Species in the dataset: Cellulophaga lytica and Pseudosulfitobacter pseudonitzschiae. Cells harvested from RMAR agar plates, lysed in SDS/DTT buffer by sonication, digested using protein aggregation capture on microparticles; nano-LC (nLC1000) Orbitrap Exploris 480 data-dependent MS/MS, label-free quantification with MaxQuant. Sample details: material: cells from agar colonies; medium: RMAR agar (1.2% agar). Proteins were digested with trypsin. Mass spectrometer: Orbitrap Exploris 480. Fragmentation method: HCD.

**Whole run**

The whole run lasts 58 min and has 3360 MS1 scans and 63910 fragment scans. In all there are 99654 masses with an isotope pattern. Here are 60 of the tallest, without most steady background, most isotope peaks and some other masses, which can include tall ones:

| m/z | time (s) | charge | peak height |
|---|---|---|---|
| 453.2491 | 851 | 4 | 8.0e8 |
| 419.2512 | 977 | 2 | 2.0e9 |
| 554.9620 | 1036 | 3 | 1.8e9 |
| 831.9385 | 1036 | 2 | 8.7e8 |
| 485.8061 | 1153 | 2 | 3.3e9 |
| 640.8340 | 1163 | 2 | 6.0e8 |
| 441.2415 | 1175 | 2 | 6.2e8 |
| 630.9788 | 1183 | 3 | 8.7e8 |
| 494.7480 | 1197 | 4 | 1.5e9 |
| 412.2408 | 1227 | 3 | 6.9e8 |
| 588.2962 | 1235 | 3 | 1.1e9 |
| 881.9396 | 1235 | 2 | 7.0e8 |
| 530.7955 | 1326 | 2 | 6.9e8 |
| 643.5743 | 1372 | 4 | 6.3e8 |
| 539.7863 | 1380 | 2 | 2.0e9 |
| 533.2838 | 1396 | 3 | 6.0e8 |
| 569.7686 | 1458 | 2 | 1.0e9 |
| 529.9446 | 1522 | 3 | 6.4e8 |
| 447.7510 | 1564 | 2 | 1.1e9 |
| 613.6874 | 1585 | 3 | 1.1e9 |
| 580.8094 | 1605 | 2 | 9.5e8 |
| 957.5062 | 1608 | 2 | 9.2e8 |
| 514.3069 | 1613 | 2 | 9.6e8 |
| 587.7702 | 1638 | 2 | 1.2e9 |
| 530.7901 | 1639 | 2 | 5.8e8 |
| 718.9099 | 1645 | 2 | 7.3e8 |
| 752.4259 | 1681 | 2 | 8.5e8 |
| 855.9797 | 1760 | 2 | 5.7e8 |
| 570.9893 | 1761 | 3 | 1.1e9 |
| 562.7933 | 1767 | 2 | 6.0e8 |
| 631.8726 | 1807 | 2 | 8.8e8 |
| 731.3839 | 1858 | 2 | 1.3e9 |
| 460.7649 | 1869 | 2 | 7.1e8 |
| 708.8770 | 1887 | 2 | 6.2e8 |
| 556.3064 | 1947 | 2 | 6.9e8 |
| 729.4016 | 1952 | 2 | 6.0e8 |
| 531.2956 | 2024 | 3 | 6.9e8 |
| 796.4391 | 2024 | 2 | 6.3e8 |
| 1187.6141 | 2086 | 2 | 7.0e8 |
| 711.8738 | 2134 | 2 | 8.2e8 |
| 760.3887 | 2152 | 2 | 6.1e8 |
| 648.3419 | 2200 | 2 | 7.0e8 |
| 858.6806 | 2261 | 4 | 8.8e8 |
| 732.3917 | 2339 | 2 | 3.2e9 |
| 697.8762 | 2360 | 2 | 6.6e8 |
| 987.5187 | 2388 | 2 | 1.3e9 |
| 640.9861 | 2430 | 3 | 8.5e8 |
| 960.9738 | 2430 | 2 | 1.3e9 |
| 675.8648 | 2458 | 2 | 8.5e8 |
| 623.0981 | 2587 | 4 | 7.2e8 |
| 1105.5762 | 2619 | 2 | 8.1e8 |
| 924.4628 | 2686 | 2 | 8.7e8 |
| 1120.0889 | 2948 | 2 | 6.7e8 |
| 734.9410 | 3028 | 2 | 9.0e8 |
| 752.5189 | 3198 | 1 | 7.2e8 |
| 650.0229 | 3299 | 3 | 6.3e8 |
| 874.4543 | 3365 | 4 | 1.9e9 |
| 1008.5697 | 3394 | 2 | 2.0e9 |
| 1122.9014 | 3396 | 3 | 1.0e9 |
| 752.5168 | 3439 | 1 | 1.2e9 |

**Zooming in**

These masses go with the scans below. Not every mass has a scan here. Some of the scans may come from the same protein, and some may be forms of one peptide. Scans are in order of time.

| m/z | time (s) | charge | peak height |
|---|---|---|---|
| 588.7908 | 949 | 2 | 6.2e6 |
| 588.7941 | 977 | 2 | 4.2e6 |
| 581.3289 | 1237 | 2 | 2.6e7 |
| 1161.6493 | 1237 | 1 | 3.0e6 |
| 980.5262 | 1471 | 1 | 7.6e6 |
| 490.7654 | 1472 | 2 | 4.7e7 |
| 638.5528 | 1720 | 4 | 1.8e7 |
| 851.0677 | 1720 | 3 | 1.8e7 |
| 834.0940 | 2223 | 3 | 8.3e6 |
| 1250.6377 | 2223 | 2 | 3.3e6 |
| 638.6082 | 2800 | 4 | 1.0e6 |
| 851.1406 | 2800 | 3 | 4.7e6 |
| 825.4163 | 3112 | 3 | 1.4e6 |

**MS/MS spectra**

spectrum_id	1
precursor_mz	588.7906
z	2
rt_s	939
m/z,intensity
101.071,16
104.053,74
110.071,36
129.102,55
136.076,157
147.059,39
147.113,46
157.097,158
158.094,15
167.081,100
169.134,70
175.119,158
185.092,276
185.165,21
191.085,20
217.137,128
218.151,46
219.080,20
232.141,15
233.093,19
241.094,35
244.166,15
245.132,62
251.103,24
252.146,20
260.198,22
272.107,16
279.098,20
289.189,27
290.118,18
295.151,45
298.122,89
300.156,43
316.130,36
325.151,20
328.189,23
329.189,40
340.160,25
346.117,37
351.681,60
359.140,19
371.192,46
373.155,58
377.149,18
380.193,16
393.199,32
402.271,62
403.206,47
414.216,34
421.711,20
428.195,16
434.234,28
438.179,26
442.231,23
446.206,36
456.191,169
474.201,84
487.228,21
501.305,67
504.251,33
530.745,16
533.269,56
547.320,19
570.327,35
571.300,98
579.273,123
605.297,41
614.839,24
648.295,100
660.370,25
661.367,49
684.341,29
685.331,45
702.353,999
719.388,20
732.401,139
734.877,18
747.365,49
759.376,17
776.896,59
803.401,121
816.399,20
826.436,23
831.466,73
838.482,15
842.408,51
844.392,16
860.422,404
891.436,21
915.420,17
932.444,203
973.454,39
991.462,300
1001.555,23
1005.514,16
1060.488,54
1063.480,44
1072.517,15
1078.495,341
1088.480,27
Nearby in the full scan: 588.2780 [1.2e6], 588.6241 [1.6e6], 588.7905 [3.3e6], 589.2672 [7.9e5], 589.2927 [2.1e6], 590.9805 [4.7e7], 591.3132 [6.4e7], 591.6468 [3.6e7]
Marked peaks: y(1) +R = 175.119 | y(4) +TAS = 434.234 | y(5) +L = 547.320 | y(6) +N = 661.367 | y(7) +A = 732.401 | y(8) +V = 831.466 | y(9) +C[+71.0371] = 1005.514 | b(3) +NGC[+71.0371] = 346.117 | b(8) = 844.392 | b(9) +A = 915.420 | y(1)-NH3 = 158.094 | a(8) = 816.399
Best hit: NGC[+71.0371]VANLTASR
Confidence: 0.90
Protein: Oxidoreductase domain protein (Celly_3276, F0RF76)

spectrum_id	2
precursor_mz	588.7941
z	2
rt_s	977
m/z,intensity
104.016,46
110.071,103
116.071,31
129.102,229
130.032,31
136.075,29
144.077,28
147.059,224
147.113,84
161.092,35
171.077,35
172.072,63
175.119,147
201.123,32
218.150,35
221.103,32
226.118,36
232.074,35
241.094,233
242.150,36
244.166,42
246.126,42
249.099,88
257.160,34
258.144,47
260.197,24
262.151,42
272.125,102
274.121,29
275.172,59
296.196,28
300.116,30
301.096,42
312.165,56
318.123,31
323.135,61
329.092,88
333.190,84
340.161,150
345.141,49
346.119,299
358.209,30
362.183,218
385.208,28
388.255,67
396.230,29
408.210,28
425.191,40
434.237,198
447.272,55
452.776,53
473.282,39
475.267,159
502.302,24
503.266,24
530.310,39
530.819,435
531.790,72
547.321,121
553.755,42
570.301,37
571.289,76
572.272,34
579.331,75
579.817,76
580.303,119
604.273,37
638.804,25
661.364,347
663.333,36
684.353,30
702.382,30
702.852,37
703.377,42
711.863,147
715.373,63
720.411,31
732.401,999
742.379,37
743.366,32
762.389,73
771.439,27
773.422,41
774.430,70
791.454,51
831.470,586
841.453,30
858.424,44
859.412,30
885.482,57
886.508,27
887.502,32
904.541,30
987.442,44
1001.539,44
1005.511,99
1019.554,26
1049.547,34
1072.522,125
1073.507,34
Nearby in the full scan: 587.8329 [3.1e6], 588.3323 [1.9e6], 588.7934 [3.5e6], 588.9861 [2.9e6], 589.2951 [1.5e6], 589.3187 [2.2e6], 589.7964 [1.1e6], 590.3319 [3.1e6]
Same precursor as scan 1. Recurring here: scan 1's b(3), y(1), y(4), y(5), y(6), y(7), y(8) and y(9).
Marked peaks: y(1) +R = 175.119 | y(2) +S = 262.151 | y(3) +A = 333.190 | y(4) +T = 434.237 | y(5) +L = 547.321 | y(6) +N = 661.364 | y(7) +A = 732.401 | y(8) +V = 831.470 | y(9) +C[+71.0371] = 1005.511 | y(9)++ = 503.266 | b(2) +NG = 172.072 | b(3) +C[+71.0371] = 346.119 | y(7)-NH3 = 715.373 | b(3)-NH3 = 329.092 | a(2) = 144.077 | a(3) = 318.123
Best hit: NGC[+71.0371]VANLTASR
Confidence: 0.90
Protein: Oxidoreductase domain protein (Celly_3276, F0RF76)

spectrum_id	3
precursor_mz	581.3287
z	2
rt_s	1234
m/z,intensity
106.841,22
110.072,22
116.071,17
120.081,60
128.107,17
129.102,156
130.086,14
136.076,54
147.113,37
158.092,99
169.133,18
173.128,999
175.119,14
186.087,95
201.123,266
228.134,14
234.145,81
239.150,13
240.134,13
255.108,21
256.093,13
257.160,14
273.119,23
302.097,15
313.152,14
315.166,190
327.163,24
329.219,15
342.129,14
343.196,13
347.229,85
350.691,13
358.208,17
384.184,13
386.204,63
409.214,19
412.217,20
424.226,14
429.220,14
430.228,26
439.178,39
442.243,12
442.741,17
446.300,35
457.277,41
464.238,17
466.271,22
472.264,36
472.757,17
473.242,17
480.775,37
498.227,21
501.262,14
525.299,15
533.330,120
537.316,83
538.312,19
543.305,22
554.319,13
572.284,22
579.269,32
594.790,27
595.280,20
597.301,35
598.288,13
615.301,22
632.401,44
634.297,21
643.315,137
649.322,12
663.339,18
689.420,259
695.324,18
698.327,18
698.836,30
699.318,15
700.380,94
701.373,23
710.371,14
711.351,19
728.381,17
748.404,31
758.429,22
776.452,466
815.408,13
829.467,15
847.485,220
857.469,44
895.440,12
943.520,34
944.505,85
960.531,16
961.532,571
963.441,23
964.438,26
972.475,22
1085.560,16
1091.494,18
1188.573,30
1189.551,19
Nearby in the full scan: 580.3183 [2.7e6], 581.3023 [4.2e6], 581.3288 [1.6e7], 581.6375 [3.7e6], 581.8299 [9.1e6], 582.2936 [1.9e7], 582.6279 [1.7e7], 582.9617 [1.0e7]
Marked peaks: y(1) +K = 147.113 | y(2) +S = 234.145 | y(3) +I = 347.229 | y(4) +V = 446.300 | y(5) +S = 533.330 | y(6) +V = 632.401 | y(7) +G = 689.420 | y(8) +S = 776.452 | y(9) +A = 847.485 | y(10) +N = 961.532 | b(2) +SI = 201.123 | b(3) +N = 315.166 | b(4) +A = 386.204 | y(1)-H2O = 129.102 | y(1)-NH3 = 130.086 | y(3)-H2O = 329.219 | y(10)-H2O = 943.520 | y(10)-NH3 = 944.505 | y(10)-H2O++ = 472.264 | y(10)-NH3++ = 472.757 | a(2) = 173.128 | a(4) = 358.208 | int(NA-CO) = 158.092 | int(NA) = 186.087 | int(IN) = 228.134 | int(NAS-H2O) = 255.108 | int(NAS) = 273.119 | int(GVSV) = 343.196
Best hit: SINASGVSVISK
Confidence: 0.99
Protein: Oxidoreductase domain protein (Celly_3276, F0RF76)
Likely also present: SLKQPPEDFYAYRK, charge 3, m/z 581.30; its peaks: b(4) = 457.277 | y(4) = 537.316 | y(5) = 700.380 | y(9) = 1188.573

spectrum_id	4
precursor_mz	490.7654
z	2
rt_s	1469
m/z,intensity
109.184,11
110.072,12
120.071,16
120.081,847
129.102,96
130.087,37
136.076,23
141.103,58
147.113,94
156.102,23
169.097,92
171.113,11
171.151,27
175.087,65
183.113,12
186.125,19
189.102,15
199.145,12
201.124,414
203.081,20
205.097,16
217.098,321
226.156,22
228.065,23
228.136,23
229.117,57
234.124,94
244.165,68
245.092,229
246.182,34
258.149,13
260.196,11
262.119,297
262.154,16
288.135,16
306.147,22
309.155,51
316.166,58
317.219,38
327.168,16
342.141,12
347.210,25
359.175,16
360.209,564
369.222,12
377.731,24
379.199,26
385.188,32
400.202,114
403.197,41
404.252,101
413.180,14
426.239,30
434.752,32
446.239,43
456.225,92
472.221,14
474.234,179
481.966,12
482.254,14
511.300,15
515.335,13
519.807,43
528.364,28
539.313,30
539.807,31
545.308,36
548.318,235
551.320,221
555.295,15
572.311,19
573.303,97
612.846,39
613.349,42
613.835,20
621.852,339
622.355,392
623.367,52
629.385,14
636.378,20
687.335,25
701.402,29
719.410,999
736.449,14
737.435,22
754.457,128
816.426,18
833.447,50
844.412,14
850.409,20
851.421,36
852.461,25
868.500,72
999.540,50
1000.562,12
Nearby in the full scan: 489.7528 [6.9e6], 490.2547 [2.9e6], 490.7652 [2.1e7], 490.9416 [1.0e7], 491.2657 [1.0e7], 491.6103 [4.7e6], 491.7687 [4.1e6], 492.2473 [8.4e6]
Marked peaks: y(1) +K = 147.113 | y(2) +V = 246.182 | y(3) +A = 317.219 | y(4) +S = 404.252 | y(5) +F = 551.320 | y(6) +A = 622.355 | y(7) +P = 719.410 | y(7)++ = 360.209 | y(8) +N = 833.447 | b(2) +FN = 262.119 | b(3) +P = 359.175 | y(1)-H2O = 129.102 | y(1)-NH3 = 130.087 | y(7)-H2O = 701.402 | y(8)-NH3 = 816.426 | b(2)-NH3 = 245.092 | b(4)-NH3 = 413.180 | a(2) = 234.124 | p-NH3++ = 482.254 | int(PA-CO) = 141.103 | int(PA) = 169.097 | int(AV) = 171.113 | int(AFS-H2O) = 288.135 | int(AFS) = 306.147 | int(PAF) = 316.166 | int(PAFS) = 403.197 | int(PAFSA) = 474.234 | int(PAFSAV) = 573.303 | Imm-F = 120.081
Best hit: FNPAFSAVK
Confidence: 0.99
Protein: Oxidoreductase domain protein (Celly_3276, F0RF76)

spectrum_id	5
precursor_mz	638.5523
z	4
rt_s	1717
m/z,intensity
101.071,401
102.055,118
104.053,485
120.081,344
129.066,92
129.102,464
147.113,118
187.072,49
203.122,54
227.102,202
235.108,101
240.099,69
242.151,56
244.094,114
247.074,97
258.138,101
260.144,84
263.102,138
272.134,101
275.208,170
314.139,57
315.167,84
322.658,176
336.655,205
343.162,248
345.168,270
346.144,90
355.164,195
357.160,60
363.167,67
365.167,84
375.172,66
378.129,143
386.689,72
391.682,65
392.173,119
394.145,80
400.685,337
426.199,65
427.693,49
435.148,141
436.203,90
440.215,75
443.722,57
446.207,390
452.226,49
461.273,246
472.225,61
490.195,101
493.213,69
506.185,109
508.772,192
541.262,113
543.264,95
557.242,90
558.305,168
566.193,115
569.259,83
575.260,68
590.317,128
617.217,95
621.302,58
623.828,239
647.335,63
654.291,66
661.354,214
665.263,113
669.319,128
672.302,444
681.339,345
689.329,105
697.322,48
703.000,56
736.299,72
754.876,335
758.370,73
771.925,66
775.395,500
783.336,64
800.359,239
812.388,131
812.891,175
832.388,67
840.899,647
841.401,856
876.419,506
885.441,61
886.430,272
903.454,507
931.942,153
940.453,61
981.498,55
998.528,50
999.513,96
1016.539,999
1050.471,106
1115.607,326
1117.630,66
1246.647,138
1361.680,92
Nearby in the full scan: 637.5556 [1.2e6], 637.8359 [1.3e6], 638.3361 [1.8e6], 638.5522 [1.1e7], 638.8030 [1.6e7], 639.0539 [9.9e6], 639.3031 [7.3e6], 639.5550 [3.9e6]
Marked peaks: y(1) +K = 147.113 | y(2) +K = 275.208 | y(4) +GE = 461.273 | y(5) +E = 590.317 | y(6) +A = 661.354 | y(7) +N = 775.395 | y(8) +Q = 903.454 | y(8)++ = 452.226 | y(9) +L = 1016.539 | y(9)++ = 508.772 | y(10) +V = 1115.607 | y(10)++ = 558.305 | y(11) +M = 1246.647 | y(11)++ = 623.828 | y(12) +D = 1361.680 | y(12)++ = 681.339 | y(13)++ +F = 754.876 | y(14)++ +D = 812.388 | y(15)++ +G = 840.899 | y(16)++ +A = 876.419 | y(17)++ +Q = 940.453 | b(2) +MK = 260.144 | b(3) +D = 375.172 | b(4) +A = 446.207 | b(5) +P = 543.264 | b(5)++ = 272.134 | b(6) +E = 672.302 | b(6)++ = 336.655 | b(7) +Q = 800.359 | b(7)++ = 400.685 | b(8)++ +A = 436.203 | y(1)-H2O = 129.102 | y(7)-NH3 = 758.370 | y(8)-H2O = 885.441 | y(8)-NH3 = 886.430 | y(8)-NH3++ = 443.722 | y(9)-H2O = 998.528 | y(9)-NH3 = 999.513 | y(15)-NH3++ = 832.388 | y(17)-NH3++ = 931.942 | b(3)-H2O = 357.160 | b(6)-H2O = 654.291 | b(7)-NH3 = 783.336 | b(7)-H2O++ = 391.682 | b(7)-NH3++ = 392.173 | b(8)-NH3++ = 427.693 | int(AG) = 129.066 | int(DA) = 187.072 | int(PE) = 227.102 | int(DF-CO) = 235.108 | int(LQ) = 242.151 | int(AGD) = 244.094 | int(DM) = 247.074 | int(DF) = 263.102 | int(KDA) = 315.167 | int(DMV) = 346.144 | int(PEQ) = 355.164 | int(DFD) = 378.129 | int(FDM) = 394.145 | int(APEQ) = 426.199 | int(GDFD) = 435.148 | int(FDMV) = 493.213 | Imm-Q = 101.071 | Imm-E = 102.055 | Imm-M = 104.053 | Imm-F = 120.081 | y(14)++ M+1 = 812.891 | y(15)++ M+1 = 841.401
Best hit: MKDAPEQAGDFDMVLQNAEGEKK
Confidence: 0.99
Protein: Oxidoreductase domain protein (Celly_3276, F0RF76)

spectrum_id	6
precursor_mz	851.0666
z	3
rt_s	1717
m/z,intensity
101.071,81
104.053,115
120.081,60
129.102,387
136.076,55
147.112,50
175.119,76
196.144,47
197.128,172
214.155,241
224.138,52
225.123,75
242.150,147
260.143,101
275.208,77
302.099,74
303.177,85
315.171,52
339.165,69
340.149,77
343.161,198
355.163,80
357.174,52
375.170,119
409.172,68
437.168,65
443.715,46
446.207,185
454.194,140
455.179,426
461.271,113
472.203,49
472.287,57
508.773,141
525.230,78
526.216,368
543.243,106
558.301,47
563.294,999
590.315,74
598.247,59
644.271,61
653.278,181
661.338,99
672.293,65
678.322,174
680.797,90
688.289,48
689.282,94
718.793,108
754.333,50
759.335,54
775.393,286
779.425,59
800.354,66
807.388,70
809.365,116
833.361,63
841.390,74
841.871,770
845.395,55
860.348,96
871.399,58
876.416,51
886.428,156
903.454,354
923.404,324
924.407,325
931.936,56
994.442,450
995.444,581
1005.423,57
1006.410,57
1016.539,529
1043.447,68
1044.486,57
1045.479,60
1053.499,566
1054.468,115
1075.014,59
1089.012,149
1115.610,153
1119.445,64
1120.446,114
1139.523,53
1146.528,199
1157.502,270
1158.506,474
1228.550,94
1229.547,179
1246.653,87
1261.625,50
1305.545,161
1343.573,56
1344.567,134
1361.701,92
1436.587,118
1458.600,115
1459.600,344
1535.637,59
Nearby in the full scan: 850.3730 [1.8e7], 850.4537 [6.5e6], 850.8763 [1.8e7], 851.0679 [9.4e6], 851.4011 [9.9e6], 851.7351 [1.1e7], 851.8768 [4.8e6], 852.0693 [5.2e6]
Same neutral mass as scan 5, at another charge and at about the same time. Recurring here: that scan's y(7), y(8), y(9), y(9)++, y(10), y(10)++, y(11) and y(16)++.
Marked peaks: y(1) +K = 147.112 | y(2) +K = 275.208 | y(4) +GE = 461.271 | y(5) +E = 590.315 | y(7) +NA = 775.393 | y(8) +Q = 903.454 | y(9) +L = 1016.539 | y(9)++ = 508.773 | y(10) +V = 1115.610 | y(10)++ = 558.301 | y(11) +M = 1246.653 | y(16)++ = 876.416 | y(19)++ +PEQ = 1053.499 | y(20)++ +A = 1089.012 | y(21)++ +D = 1146.528 | y(22)+++ +K = 807.388 | b(2) +MK = 260.143 | b(3) +D = 375.170 | b(4) +A = 446.207 | b(7) +PEQ = 800.354 | b(8) +A = 871.399 | b(10) +GD = 1043.447 | b(12) +FD = 1305.545 | b(12)++ = 653.278 | b(13) +M = 1436.587 | b(13)++ = 718.793 | b(14) +V = 1535.637 | y(1)-H2O = 129.102 | y(8)-NH3 = 886.428 | y(8)-NH3++ = 443.715 | y(17)-NH3++ = 931.936 | y(19)-H2O++ = 1044.486 | b(12)-H2O++ = 644.271 | p-NH3+++ = 845.395 | int(PEQ) = 355.163 | int(PEQAGD) = 598.247 | Imm-Q = 101.071 | Imm-M = 104.053 | Imm-F = 120.081
Best hit: MKDAPEQAGDFDMVLQNAEGEKK
Confidence: 0.99
Protein: Oxidoreductase domain protein (Celly_3276, F0RF76)

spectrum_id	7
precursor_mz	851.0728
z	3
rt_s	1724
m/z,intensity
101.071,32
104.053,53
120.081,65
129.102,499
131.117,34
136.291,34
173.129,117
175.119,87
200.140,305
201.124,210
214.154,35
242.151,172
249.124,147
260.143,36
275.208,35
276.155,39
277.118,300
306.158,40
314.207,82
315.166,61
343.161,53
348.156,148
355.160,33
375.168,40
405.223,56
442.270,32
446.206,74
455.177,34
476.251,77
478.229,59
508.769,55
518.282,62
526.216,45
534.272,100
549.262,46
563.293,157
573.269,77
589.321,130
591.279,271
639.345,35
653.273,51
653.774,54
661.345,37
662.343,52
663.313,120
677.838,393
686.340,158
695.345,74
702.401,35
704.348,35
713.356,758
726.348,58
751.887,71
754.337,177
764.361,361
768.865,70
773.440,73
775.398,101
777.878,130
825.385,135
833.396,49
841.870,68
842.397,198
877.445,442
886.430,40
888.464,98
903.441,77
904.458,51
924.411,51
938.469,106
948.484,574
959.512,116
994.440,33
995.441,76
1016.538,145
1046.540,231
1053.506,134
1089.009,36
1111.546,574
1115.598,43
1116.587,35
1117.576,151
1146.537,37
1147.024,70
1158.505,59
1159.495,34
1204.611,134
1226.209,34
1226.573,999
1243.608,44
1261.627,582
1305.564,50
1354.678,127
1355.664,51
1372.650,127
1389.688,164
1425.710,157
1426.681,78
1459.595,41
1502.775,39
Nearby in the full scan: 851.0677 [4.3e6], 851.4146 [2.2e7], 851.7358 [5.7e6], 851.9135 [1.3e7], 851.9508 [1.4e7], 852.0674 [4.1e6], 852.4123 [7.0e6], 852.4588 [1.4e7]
Same neutral mass as scan 5, at another charge and at about the same time. Recurring here: that scan's b(4), y(2), y(6), y(7), y(8), y(9), y(9)++ and y(10).
Marked peaks: y(2) +KK = 275.208 | y(6) = 661.345 | y(7) +N = 775.398 | y(8) +Q = 903.441 | y(9) +L = 1016.538 | y(9)++ = 508.769 | y(10) +V = 1115.598 | y(19)++ = 1053.506 | y(20)++ +A = 1089.009 | y(21)++ +D = 1146.537 | b(2) +MK = 260.143 | b(3) +D = 375.168 | b(4) +A = 446.206 | b(12) = 1305.564 | b(12)++ = 653.273 | y(1)-H2O = 129.102 | y(8)-NH3 = 886.430 | Imm-Q = 101.071 | Imm-M = 104.053 | Imm-F = 120.081 | b(12)++ M+1 = 653.774
Best hit: MKDAPEQAGDFDMVLQNAEGEKK
Confidence: 0.90
Protein: Oxidoreductase domain protein (Celly_3276, F0RF76)

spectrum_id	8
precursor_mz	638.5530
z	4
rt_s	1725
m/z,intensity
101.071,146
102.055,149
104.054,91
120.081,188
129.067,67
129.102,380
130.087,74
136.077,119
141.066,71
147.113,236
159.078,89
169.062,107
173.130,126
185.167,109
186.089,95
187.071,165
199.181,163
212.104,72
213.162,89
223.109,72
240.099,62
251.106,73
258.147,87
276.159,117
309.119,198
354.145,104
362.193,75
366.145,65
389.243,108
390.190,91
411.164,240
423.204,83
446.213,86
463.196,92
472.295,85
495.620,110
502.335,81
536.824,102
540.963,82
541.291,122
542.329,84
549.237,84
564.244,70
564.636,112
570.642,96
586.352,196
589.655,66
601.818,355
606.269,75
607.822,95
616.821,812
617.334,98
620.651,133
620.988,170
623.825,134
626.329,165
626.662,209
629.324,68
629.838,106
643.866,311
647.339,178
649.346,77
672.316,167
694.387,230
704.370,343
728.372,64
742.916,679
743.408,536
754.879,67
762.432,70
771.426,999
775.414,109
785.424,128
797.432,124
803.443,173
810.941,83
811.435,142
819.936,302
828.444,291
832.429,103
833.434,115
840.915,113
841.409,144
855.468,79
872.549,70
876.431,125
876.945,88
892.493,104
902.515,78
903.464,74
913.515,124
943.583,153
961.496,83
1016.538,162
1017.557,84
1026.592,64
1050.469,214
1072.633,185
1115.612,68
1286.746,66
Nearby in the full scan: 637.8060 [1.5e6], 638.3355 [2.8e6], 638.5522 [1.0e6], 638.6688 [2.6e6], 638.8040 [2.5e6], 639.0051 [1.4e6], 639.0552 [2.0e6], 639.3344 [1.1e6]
The same precursor as scan 5 and at about the same time. Recurring here: that scan's y(1), y(8), y(9), y(10), y(11)++, y(13)++, y(15)++ and y(16)++.
Marked peaks: y(1) +K = 147.113 | y(7) = 775.414 | y(8) +Q = 903.464 | y(9) +L = 1016.538 | y(10) +V = 1115.612 | y(11)++ +M = 623.825 | y(13)++ +FD = 754.879 | y(15)++ +GD = 840.915 | y(16)++ +A = 876.431 | b(4) = 446.213 | b(6) +PE = 672.316 | y(1)-H2O = 129.102 | y(1)-NH3 = 130.087 | Imm-Q = 101.071 | Imm-E = 102.055 | Imm-M = 104.054 | Imm-F = 120.081
Best hit: MKDAPEQAGDFDMVLQNAEGEKK
Confidence: 0.90
Protein: Oxidoreductase domain protein (Celly_3276, F0RF76)

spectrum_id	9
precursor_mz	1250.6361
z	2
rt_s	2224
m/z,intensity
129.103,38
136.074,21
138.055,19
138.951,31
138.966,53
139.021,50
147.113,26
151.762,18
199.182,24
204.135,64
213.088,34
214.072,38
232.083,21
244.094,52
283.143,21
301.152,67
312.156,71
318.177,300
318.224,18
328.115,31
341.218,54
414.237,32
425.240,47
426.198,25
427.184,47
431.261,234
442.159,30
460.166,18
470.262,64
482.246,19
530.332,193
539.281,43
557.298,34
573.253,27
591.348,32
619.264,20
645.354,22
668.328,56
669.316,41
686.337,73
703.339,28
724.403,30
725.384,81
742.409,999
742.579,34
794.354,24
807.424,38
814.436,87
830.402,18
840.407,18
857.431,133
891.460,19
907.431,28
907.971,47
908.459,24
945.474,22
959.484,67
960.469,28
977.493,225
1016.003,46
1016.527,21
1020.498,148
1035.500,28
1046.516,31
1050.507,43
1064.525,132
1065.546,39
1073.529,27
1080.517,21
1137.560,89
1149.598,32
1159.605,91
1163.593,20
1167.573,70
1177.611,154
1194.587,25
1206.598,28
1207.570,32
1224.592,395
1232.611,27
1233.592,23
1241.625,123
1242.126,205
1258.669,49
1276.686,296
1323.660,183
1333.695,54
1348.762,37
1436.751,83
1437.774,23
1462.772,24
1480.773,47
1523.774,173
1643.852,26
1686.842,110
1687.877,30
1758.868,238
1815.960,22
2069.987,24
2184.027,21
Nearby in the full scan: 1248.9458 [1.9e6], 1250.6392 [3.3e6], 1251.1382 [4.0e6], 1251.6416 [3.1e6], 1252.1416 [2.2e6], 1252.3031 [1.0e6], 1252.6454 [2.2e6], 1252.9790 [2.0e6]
Marked peaks: y(1) +K = 147.113 | y(2) +G = 204.135 | y(3) +N = 318.177 | y(4) +I = 431.261 | y(5) +V = 530.332 | y(6) +D = 645.354 | y(7) +P = 742.409 | y(8) +D = 857.431 | y(9) +Y = 1020.498 | y(10) +F = 1167.573 | y(11) +G = 1224.592 | y(12) +V = 1323.660 | y(13) +L = 1436.751 | y(14) +S = 1523.774 | y(15) +Y = 1686.842 | y(16)++ +K = 907.971 | y(18)++ +SE = 1016.003 | y(19)++ +E = 1080.517 | y(20)++ +N = 1137.560 | b(3) +LLN = 341.218 | b(4) +E = 470.262 | b(5) +S = 557.298 | b(6) +E = 686.337 | b(7) +K = 814.436 | b(8) +Y = 977.493 | b(9) +S = 1064.525 | b(10) +L = 1177.611 | b(11) +V = 1276.686 | b(12) +G = 1333.695 | b(13) +F = 1480.773 | b(14) +Y = 1643.852 | b(15) +D = 1758.868 | b(18) +PDV = 2069.987 | b(18)++ = 1035.500 | y(1)-H2O = 129.103 | y(3)-NH3 = 301.152 | y(4)-NH3 = 414.237 | y(7)-H2O = 724.403 | y(7)-NH3 = 725.384 | y(8)-NH3 = 840.407 | y(11)-H2O = 1206.598 | y(11)-NH3 = 1207.570 | b(5)-H2O = 539.281 | b(6)-H2O = 668.328 | b(6)-NH3 = 669.316 | b(8)-H2O = 959.484 | b(8)-NH3 = 960.469 | b(9)-H2O = 1046.516 | b(10)-H2O = 1159.605 | b(11)-H2O = 1258.669 | b(13)-H2O = 1462.772 | a(2) = 199.182 | p-H2O++ = 1241.625 | p-NH3++ = 1242.126 | int(DP) = 213.088 | int(NE) = 244.094 | int(PDV) = 312.156 | int(DPD) = 328.115 | int(PDVI) = 425.240 | int(DPDV) = 427.184 | int(NESE) = 460.166 | Imm-Y = 136.074
Best hit: LLNESEKYSLVGFYDPDVINGK
Confidence: 0.99
Protein: Oxidoreductase domain protein (Celly_3276, F0RF76)

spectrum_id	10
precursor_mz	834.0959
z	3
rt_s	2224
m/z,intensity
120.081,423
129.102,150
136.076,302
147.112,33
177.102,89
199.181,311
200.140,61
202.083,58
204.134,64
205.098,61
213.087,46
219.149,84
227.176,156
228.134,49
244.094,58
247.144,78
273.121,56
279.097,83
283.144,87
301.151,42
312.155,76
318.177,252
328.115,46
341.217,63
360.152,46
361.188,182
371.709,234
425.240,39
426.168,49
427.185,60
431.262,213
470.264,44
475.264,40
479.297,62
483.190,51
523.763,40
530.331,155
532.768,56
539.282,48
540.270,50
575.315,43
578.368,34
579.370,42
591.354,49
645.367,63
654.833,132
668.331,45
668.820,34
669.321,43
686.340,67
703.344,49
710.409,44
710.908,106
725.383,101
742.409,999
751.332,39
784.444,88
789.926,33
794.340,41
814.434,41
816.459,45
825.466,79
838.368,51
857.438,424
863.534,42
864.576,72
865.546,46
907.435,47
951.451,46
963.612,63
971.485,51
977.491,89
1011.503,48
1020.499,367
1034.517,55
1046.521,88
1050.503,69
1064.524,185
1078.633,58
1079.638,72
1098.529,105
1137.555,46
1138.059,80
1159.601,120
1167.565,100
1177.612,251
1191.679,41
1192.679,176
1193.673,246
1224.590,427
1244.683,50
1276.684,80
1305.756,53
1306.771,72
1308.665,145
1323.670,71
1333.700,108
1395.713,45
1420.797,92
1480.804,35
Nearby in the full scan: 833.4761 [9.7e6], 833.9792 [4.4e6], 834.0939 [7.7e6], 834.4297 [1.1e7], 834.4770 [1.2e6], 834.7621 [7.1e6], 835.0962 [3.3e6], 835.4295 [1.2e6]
The same neutral mass as scan 9, in a different charge state and at about the same time. The peaks in common include that scan's y(6), y(7), y(8), y(9), y(10), y(11), y(12) and y(20)++.
Marked peaks: y(1) +K = 147.112 | y(2) +G = 204.134 | y(3) +N = 318.177 | y(4) +I = 431.262 | y(5) +V = 530.331 | y(6) +D = 645.367 | y(7) +P = 742.409 | y(7)++ = 371.709 | y(8) +D = 857.438 | y(9) +Y = 1020.499 | y(10) +F = 1167.565 | y(11) +G = 1224.590 | y(12) +V = 1323.670 | y(20)++ = 1137.555 | b(2) +LL = 227.176 | b(3) +N = 341.217 | b(4) +E = 470.264 | b(6) +SE = 686.340 | b(7) +K = 814.434 | b(8) +Y = 977.491 | b(9) +S = 1064.524 | b(9)++ = 532.768 | b(10) +L = 1177.612 | b(11) +V = 1276.684 | b(12) +G = 1333.700 | y(1)-H2O = 129.102 | y(3)-NH3 = 301.151 | y(7)-NH3 = 725.383 | b(5)-H2O = 539.282 | b(5)-NH3 = 540.270 | b(6)-H2O = 668.331 | b(9)-H2O = 1046.521 | b(9)-H2O++ = 523.763 | b(10)-H2O = 1159.601 | a(2) = 199.181 | int(GF-CO) = 177.102 | int(LN-CO) = 200.140 | int(GF) = 205.098 | int(DP) = 213.087 | int(LN) = 228.134 | int(NE) = 244.094 | int(YD) = 279.097 | int(PDV) = 312.155 | int(DPD) = 328.115 | int(PDVI) = 425.240 | int(FYD) = 426.168 | int(DPDV) = 427.185 | int(GFYD) = 483.190 | Imm-F = 120.081 | Imm-Y = 136.076 | y(20)++ M+1 = 1138.059
Best hit: LLNESEKYSLVGFYDPDVINGK
Confidence: 0.99
Protein: Oxidoreductase domain protein (Celly_3276, F0RF76)
Likely also present: VFNINDVSVVVGFKK, charge 2, m/z 832.97; its peaks: b(2) = 247.144 | b(3) = 361.188 | y(4) = 479.297 | y(5) = 578.368 | b(6) = 703.344 | y(8) = 863.534 | y(11) = 1191.679

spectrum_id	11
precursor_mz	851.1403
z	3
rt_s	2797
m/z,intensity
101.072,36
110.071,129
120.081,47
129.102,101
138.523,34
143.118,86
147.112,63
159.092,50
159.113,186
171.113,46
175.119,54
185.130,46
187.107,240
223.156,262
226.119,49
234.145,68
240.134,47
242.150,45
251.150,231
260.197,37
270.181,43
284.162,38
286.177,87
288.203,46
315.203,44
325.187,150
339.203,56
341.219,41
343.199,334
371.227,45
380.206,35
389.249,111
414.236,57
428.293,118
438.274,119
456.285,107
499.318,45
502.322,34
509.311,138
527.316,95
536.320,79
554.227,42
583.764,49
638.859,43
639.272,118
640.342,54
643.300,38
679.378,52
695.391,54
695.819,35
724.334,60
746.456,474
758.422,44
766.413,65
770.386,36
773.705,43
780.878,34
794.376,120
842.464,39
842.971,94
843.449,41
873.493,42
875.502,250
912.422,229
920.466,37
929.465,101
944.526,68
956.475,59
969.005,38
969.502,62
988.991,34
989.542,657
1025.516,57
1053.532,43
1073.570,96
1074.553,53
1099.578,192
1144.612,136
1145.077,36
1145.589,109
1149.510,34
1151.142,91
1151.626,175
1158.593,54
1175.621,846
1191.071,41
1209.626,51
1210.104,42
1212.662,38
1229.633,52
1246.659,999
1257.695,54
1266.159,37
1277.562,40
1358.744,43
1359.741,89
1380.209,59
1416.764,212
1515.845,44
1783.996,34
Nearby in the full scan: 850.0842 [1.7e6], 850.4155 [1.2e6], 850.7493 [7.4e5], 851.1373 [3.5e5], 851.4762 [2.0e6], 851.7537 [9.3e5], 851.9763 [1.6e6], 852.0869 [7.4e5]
Marked peaks: y(1) +K = 147.112 | y(2) +L = 260.197 | y(4) +IE = 502.322 | y(7) +EEL = 873.493 | y(8) +A = 944.526 | y(9) +E = 1073.570 | y(10) +A = 1144.612 | y(11) +L = 1257.695 | y(12) +T = 1358.744 | y(20)++ = 1151.142 | b(2) +HI = 251.150 | b(5) +FIE = 640.342 | b(17)++ = 969.005 | y(1)-H2O = 129.102 | y(3)-H2O = 371.227 | b(3)-H2O = 380.206 | b(11)-H2O++ = 638.859 | b(12)-H2O++ = 695.391 | a(2) = 223.156 | Imm-H = 110.071 | Imm-F = 120.081 | b(17)++ M+1 = 969.502
Best hit: HIFIEKPITNTLAEAEELIELK
Confidence: 0.99
Protein: Oxidoreductase domain protein (Celly_3276, F0RF76)
Likely also present: SVVGIAWNEPIFTLR, charge 2, m/z 851.47; its peaks: y(1) = 175.119 | b(2) = 187.107 | b(3) = 286.177 | y(2) = 288.203 | b(4) = 343.199 | y(3) = 389.249 | b(5) = 456.285 | b(6) = 527.316 | y(4) = 536.320 | y(6) = 746.456 | y(7) = 875.502 | y(8) = 989.542 | b(10) = 1053.532 | y(9) = 1175.621 | y(10) = 1246.659 | y(11) = 1359.741 | y(12) = 1416.764

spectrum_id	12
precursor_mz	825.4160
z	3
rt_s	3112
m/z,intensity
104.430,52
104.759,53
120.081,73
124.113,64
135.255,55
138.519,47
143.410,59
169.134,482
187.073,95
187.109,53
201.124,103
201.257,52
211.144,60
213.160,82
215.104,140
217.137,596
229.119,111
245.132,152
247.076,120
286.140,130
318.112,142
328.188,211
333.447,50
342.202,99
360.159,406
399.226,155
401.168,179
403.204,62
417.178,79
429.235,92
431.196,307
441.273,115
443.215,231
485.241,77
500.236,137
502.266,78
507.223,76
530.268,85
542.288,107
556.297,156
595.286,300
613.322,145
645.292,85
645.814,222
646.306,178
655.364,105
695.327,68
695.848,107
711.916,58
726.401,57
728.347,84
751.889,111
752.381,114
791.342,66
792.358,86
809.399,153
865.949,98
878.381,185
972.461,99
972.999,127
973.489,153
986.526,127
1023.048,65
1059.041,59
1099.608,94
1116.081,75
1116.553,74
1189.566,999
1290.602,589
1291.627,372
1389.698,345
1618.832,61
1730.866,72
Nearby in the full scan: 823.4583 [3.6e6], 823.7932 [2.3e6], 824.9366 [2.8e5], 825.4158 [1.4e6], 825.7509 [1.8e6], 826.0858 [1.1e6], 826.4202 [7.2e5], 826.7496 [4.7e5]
Marked peaks: y(4) = 507.223 | y(6) +HF = 791.342 | y(7) +S = 878.381 | y(10) +PTL = 1189.566 | y(10)++ = 595.286 | y(11) +T = 1290.602 | y(11)++ = 645.814 | y(12) +V = 1389.698 | y(13)++ +I = 751.889 | y(14)++ +D = 809.399 | y(15) +L = 1730.866 | y(15)++ = 865.949 | y(17)++ +DV = 972.999 | b(2) +LM = 245.132 | b(3) +D = 360.159 | b(4) +A = 431.196 | b(5) +V = 530.268 | b(6) +D = 645.292 | b(9) +VLD = 972.461 | y(2)-NH3 = 201.124 | a(2) = 217.137 | a(4) = 403.204 | a(5) = 502.266 | int(DA) = 187.073 | int(VD-CO) = 187.109 | int(VL) = 213.160 | int(VD) = 215.104 | int(LD) = 229.119 | int(MD) = 247.076 | int(DAV) = 286.140 | int(MDA) = 318.112 | int(DVL) = 328.188 | int(LDI) = 342.202 | int(VTPT) = 399.226 | int(DAVD) = 401.168 | int(MDAV) = 417.178 | int(DIVT) = 429.235 | int(VLDI) = 441.273 | int(DVLD) = 443.215 | Imm-F = 120.081
Best hit: LMDAVDVLDIVTPTLSHFDC[+71.0371]AK
Confidence: 0.90
Protein: Oxidoreductase domain protein (Celly_3276, F0RF76)

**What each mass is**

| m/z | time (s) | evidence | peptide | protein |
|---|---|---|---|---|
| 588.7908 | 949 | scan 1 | NGC[+71.0371]VANLTASR | Oxidoreductase domain protein (F0RF76) |
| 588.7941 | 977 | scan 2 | NGC[+71.0371]VANLTASR | Oxidoreductase domain protein (F0RF76) |
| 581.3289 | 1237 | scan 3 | SINASGVSVISK | Oxidoreductase domain protein (F0RF76) |
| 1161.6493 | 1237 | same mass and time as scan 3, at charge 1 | SINASGVSVISK | Oxidoreductase domain protein (F0RF76) |
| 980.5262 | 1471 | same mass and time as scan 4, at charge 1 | FNPAFSAVK | Oxidoreductase domain protein (F0RF76) |
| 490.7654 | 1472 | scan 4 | FNPAFSAVK | Oxidoreductase domain protein (F0RF76) |
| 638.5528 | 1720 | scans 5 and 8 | MKDAPEQAGDFDMVLQNAEGEKK | Oxidoreductase domain protein (F0RF76) |
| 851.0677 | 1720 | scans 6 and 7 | MKDAPEQAGDFDMVLQNAEGEKK | Oxidoreductase domain protein (F0RF76) |
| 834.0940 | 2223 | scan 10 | LLNESEKYSLVGFYDPDVINGK | Oxidoreductase domain protein (F0RF76) |
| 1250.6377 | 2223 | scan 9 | LLNESEKYSLVGFYDPDVINGK | Oxidoreductase domain protein (F0RF76) |
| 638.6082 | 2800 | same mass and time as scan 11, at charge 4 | HIFIEKPITNTLAEAEELIELK | Oxidoreductase domain protein (F0RF76) |
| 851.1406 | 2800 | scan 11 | HIFIEKPITNTLAEAEELIELK | Oxidoreductase domain protein (F0RF76) |
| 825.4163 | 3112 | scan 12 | LMDAVDVLDIVTPTLSHFDC[+71.0371]AK | Oxidoreductase domain protein (F0RF76) |

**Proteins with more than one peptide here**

- Scans 1, 2, 3, 4, 5, 6, 7, 8, 9, 10, 11 and 12: 7 peptides of Oxidoreductase domain protein (Celly_3276, F0RF76). These scans cover residues 19-40, 57-78, 86-107, 122-130, 178-189, 202-212 and 244-266 of its 319 residues.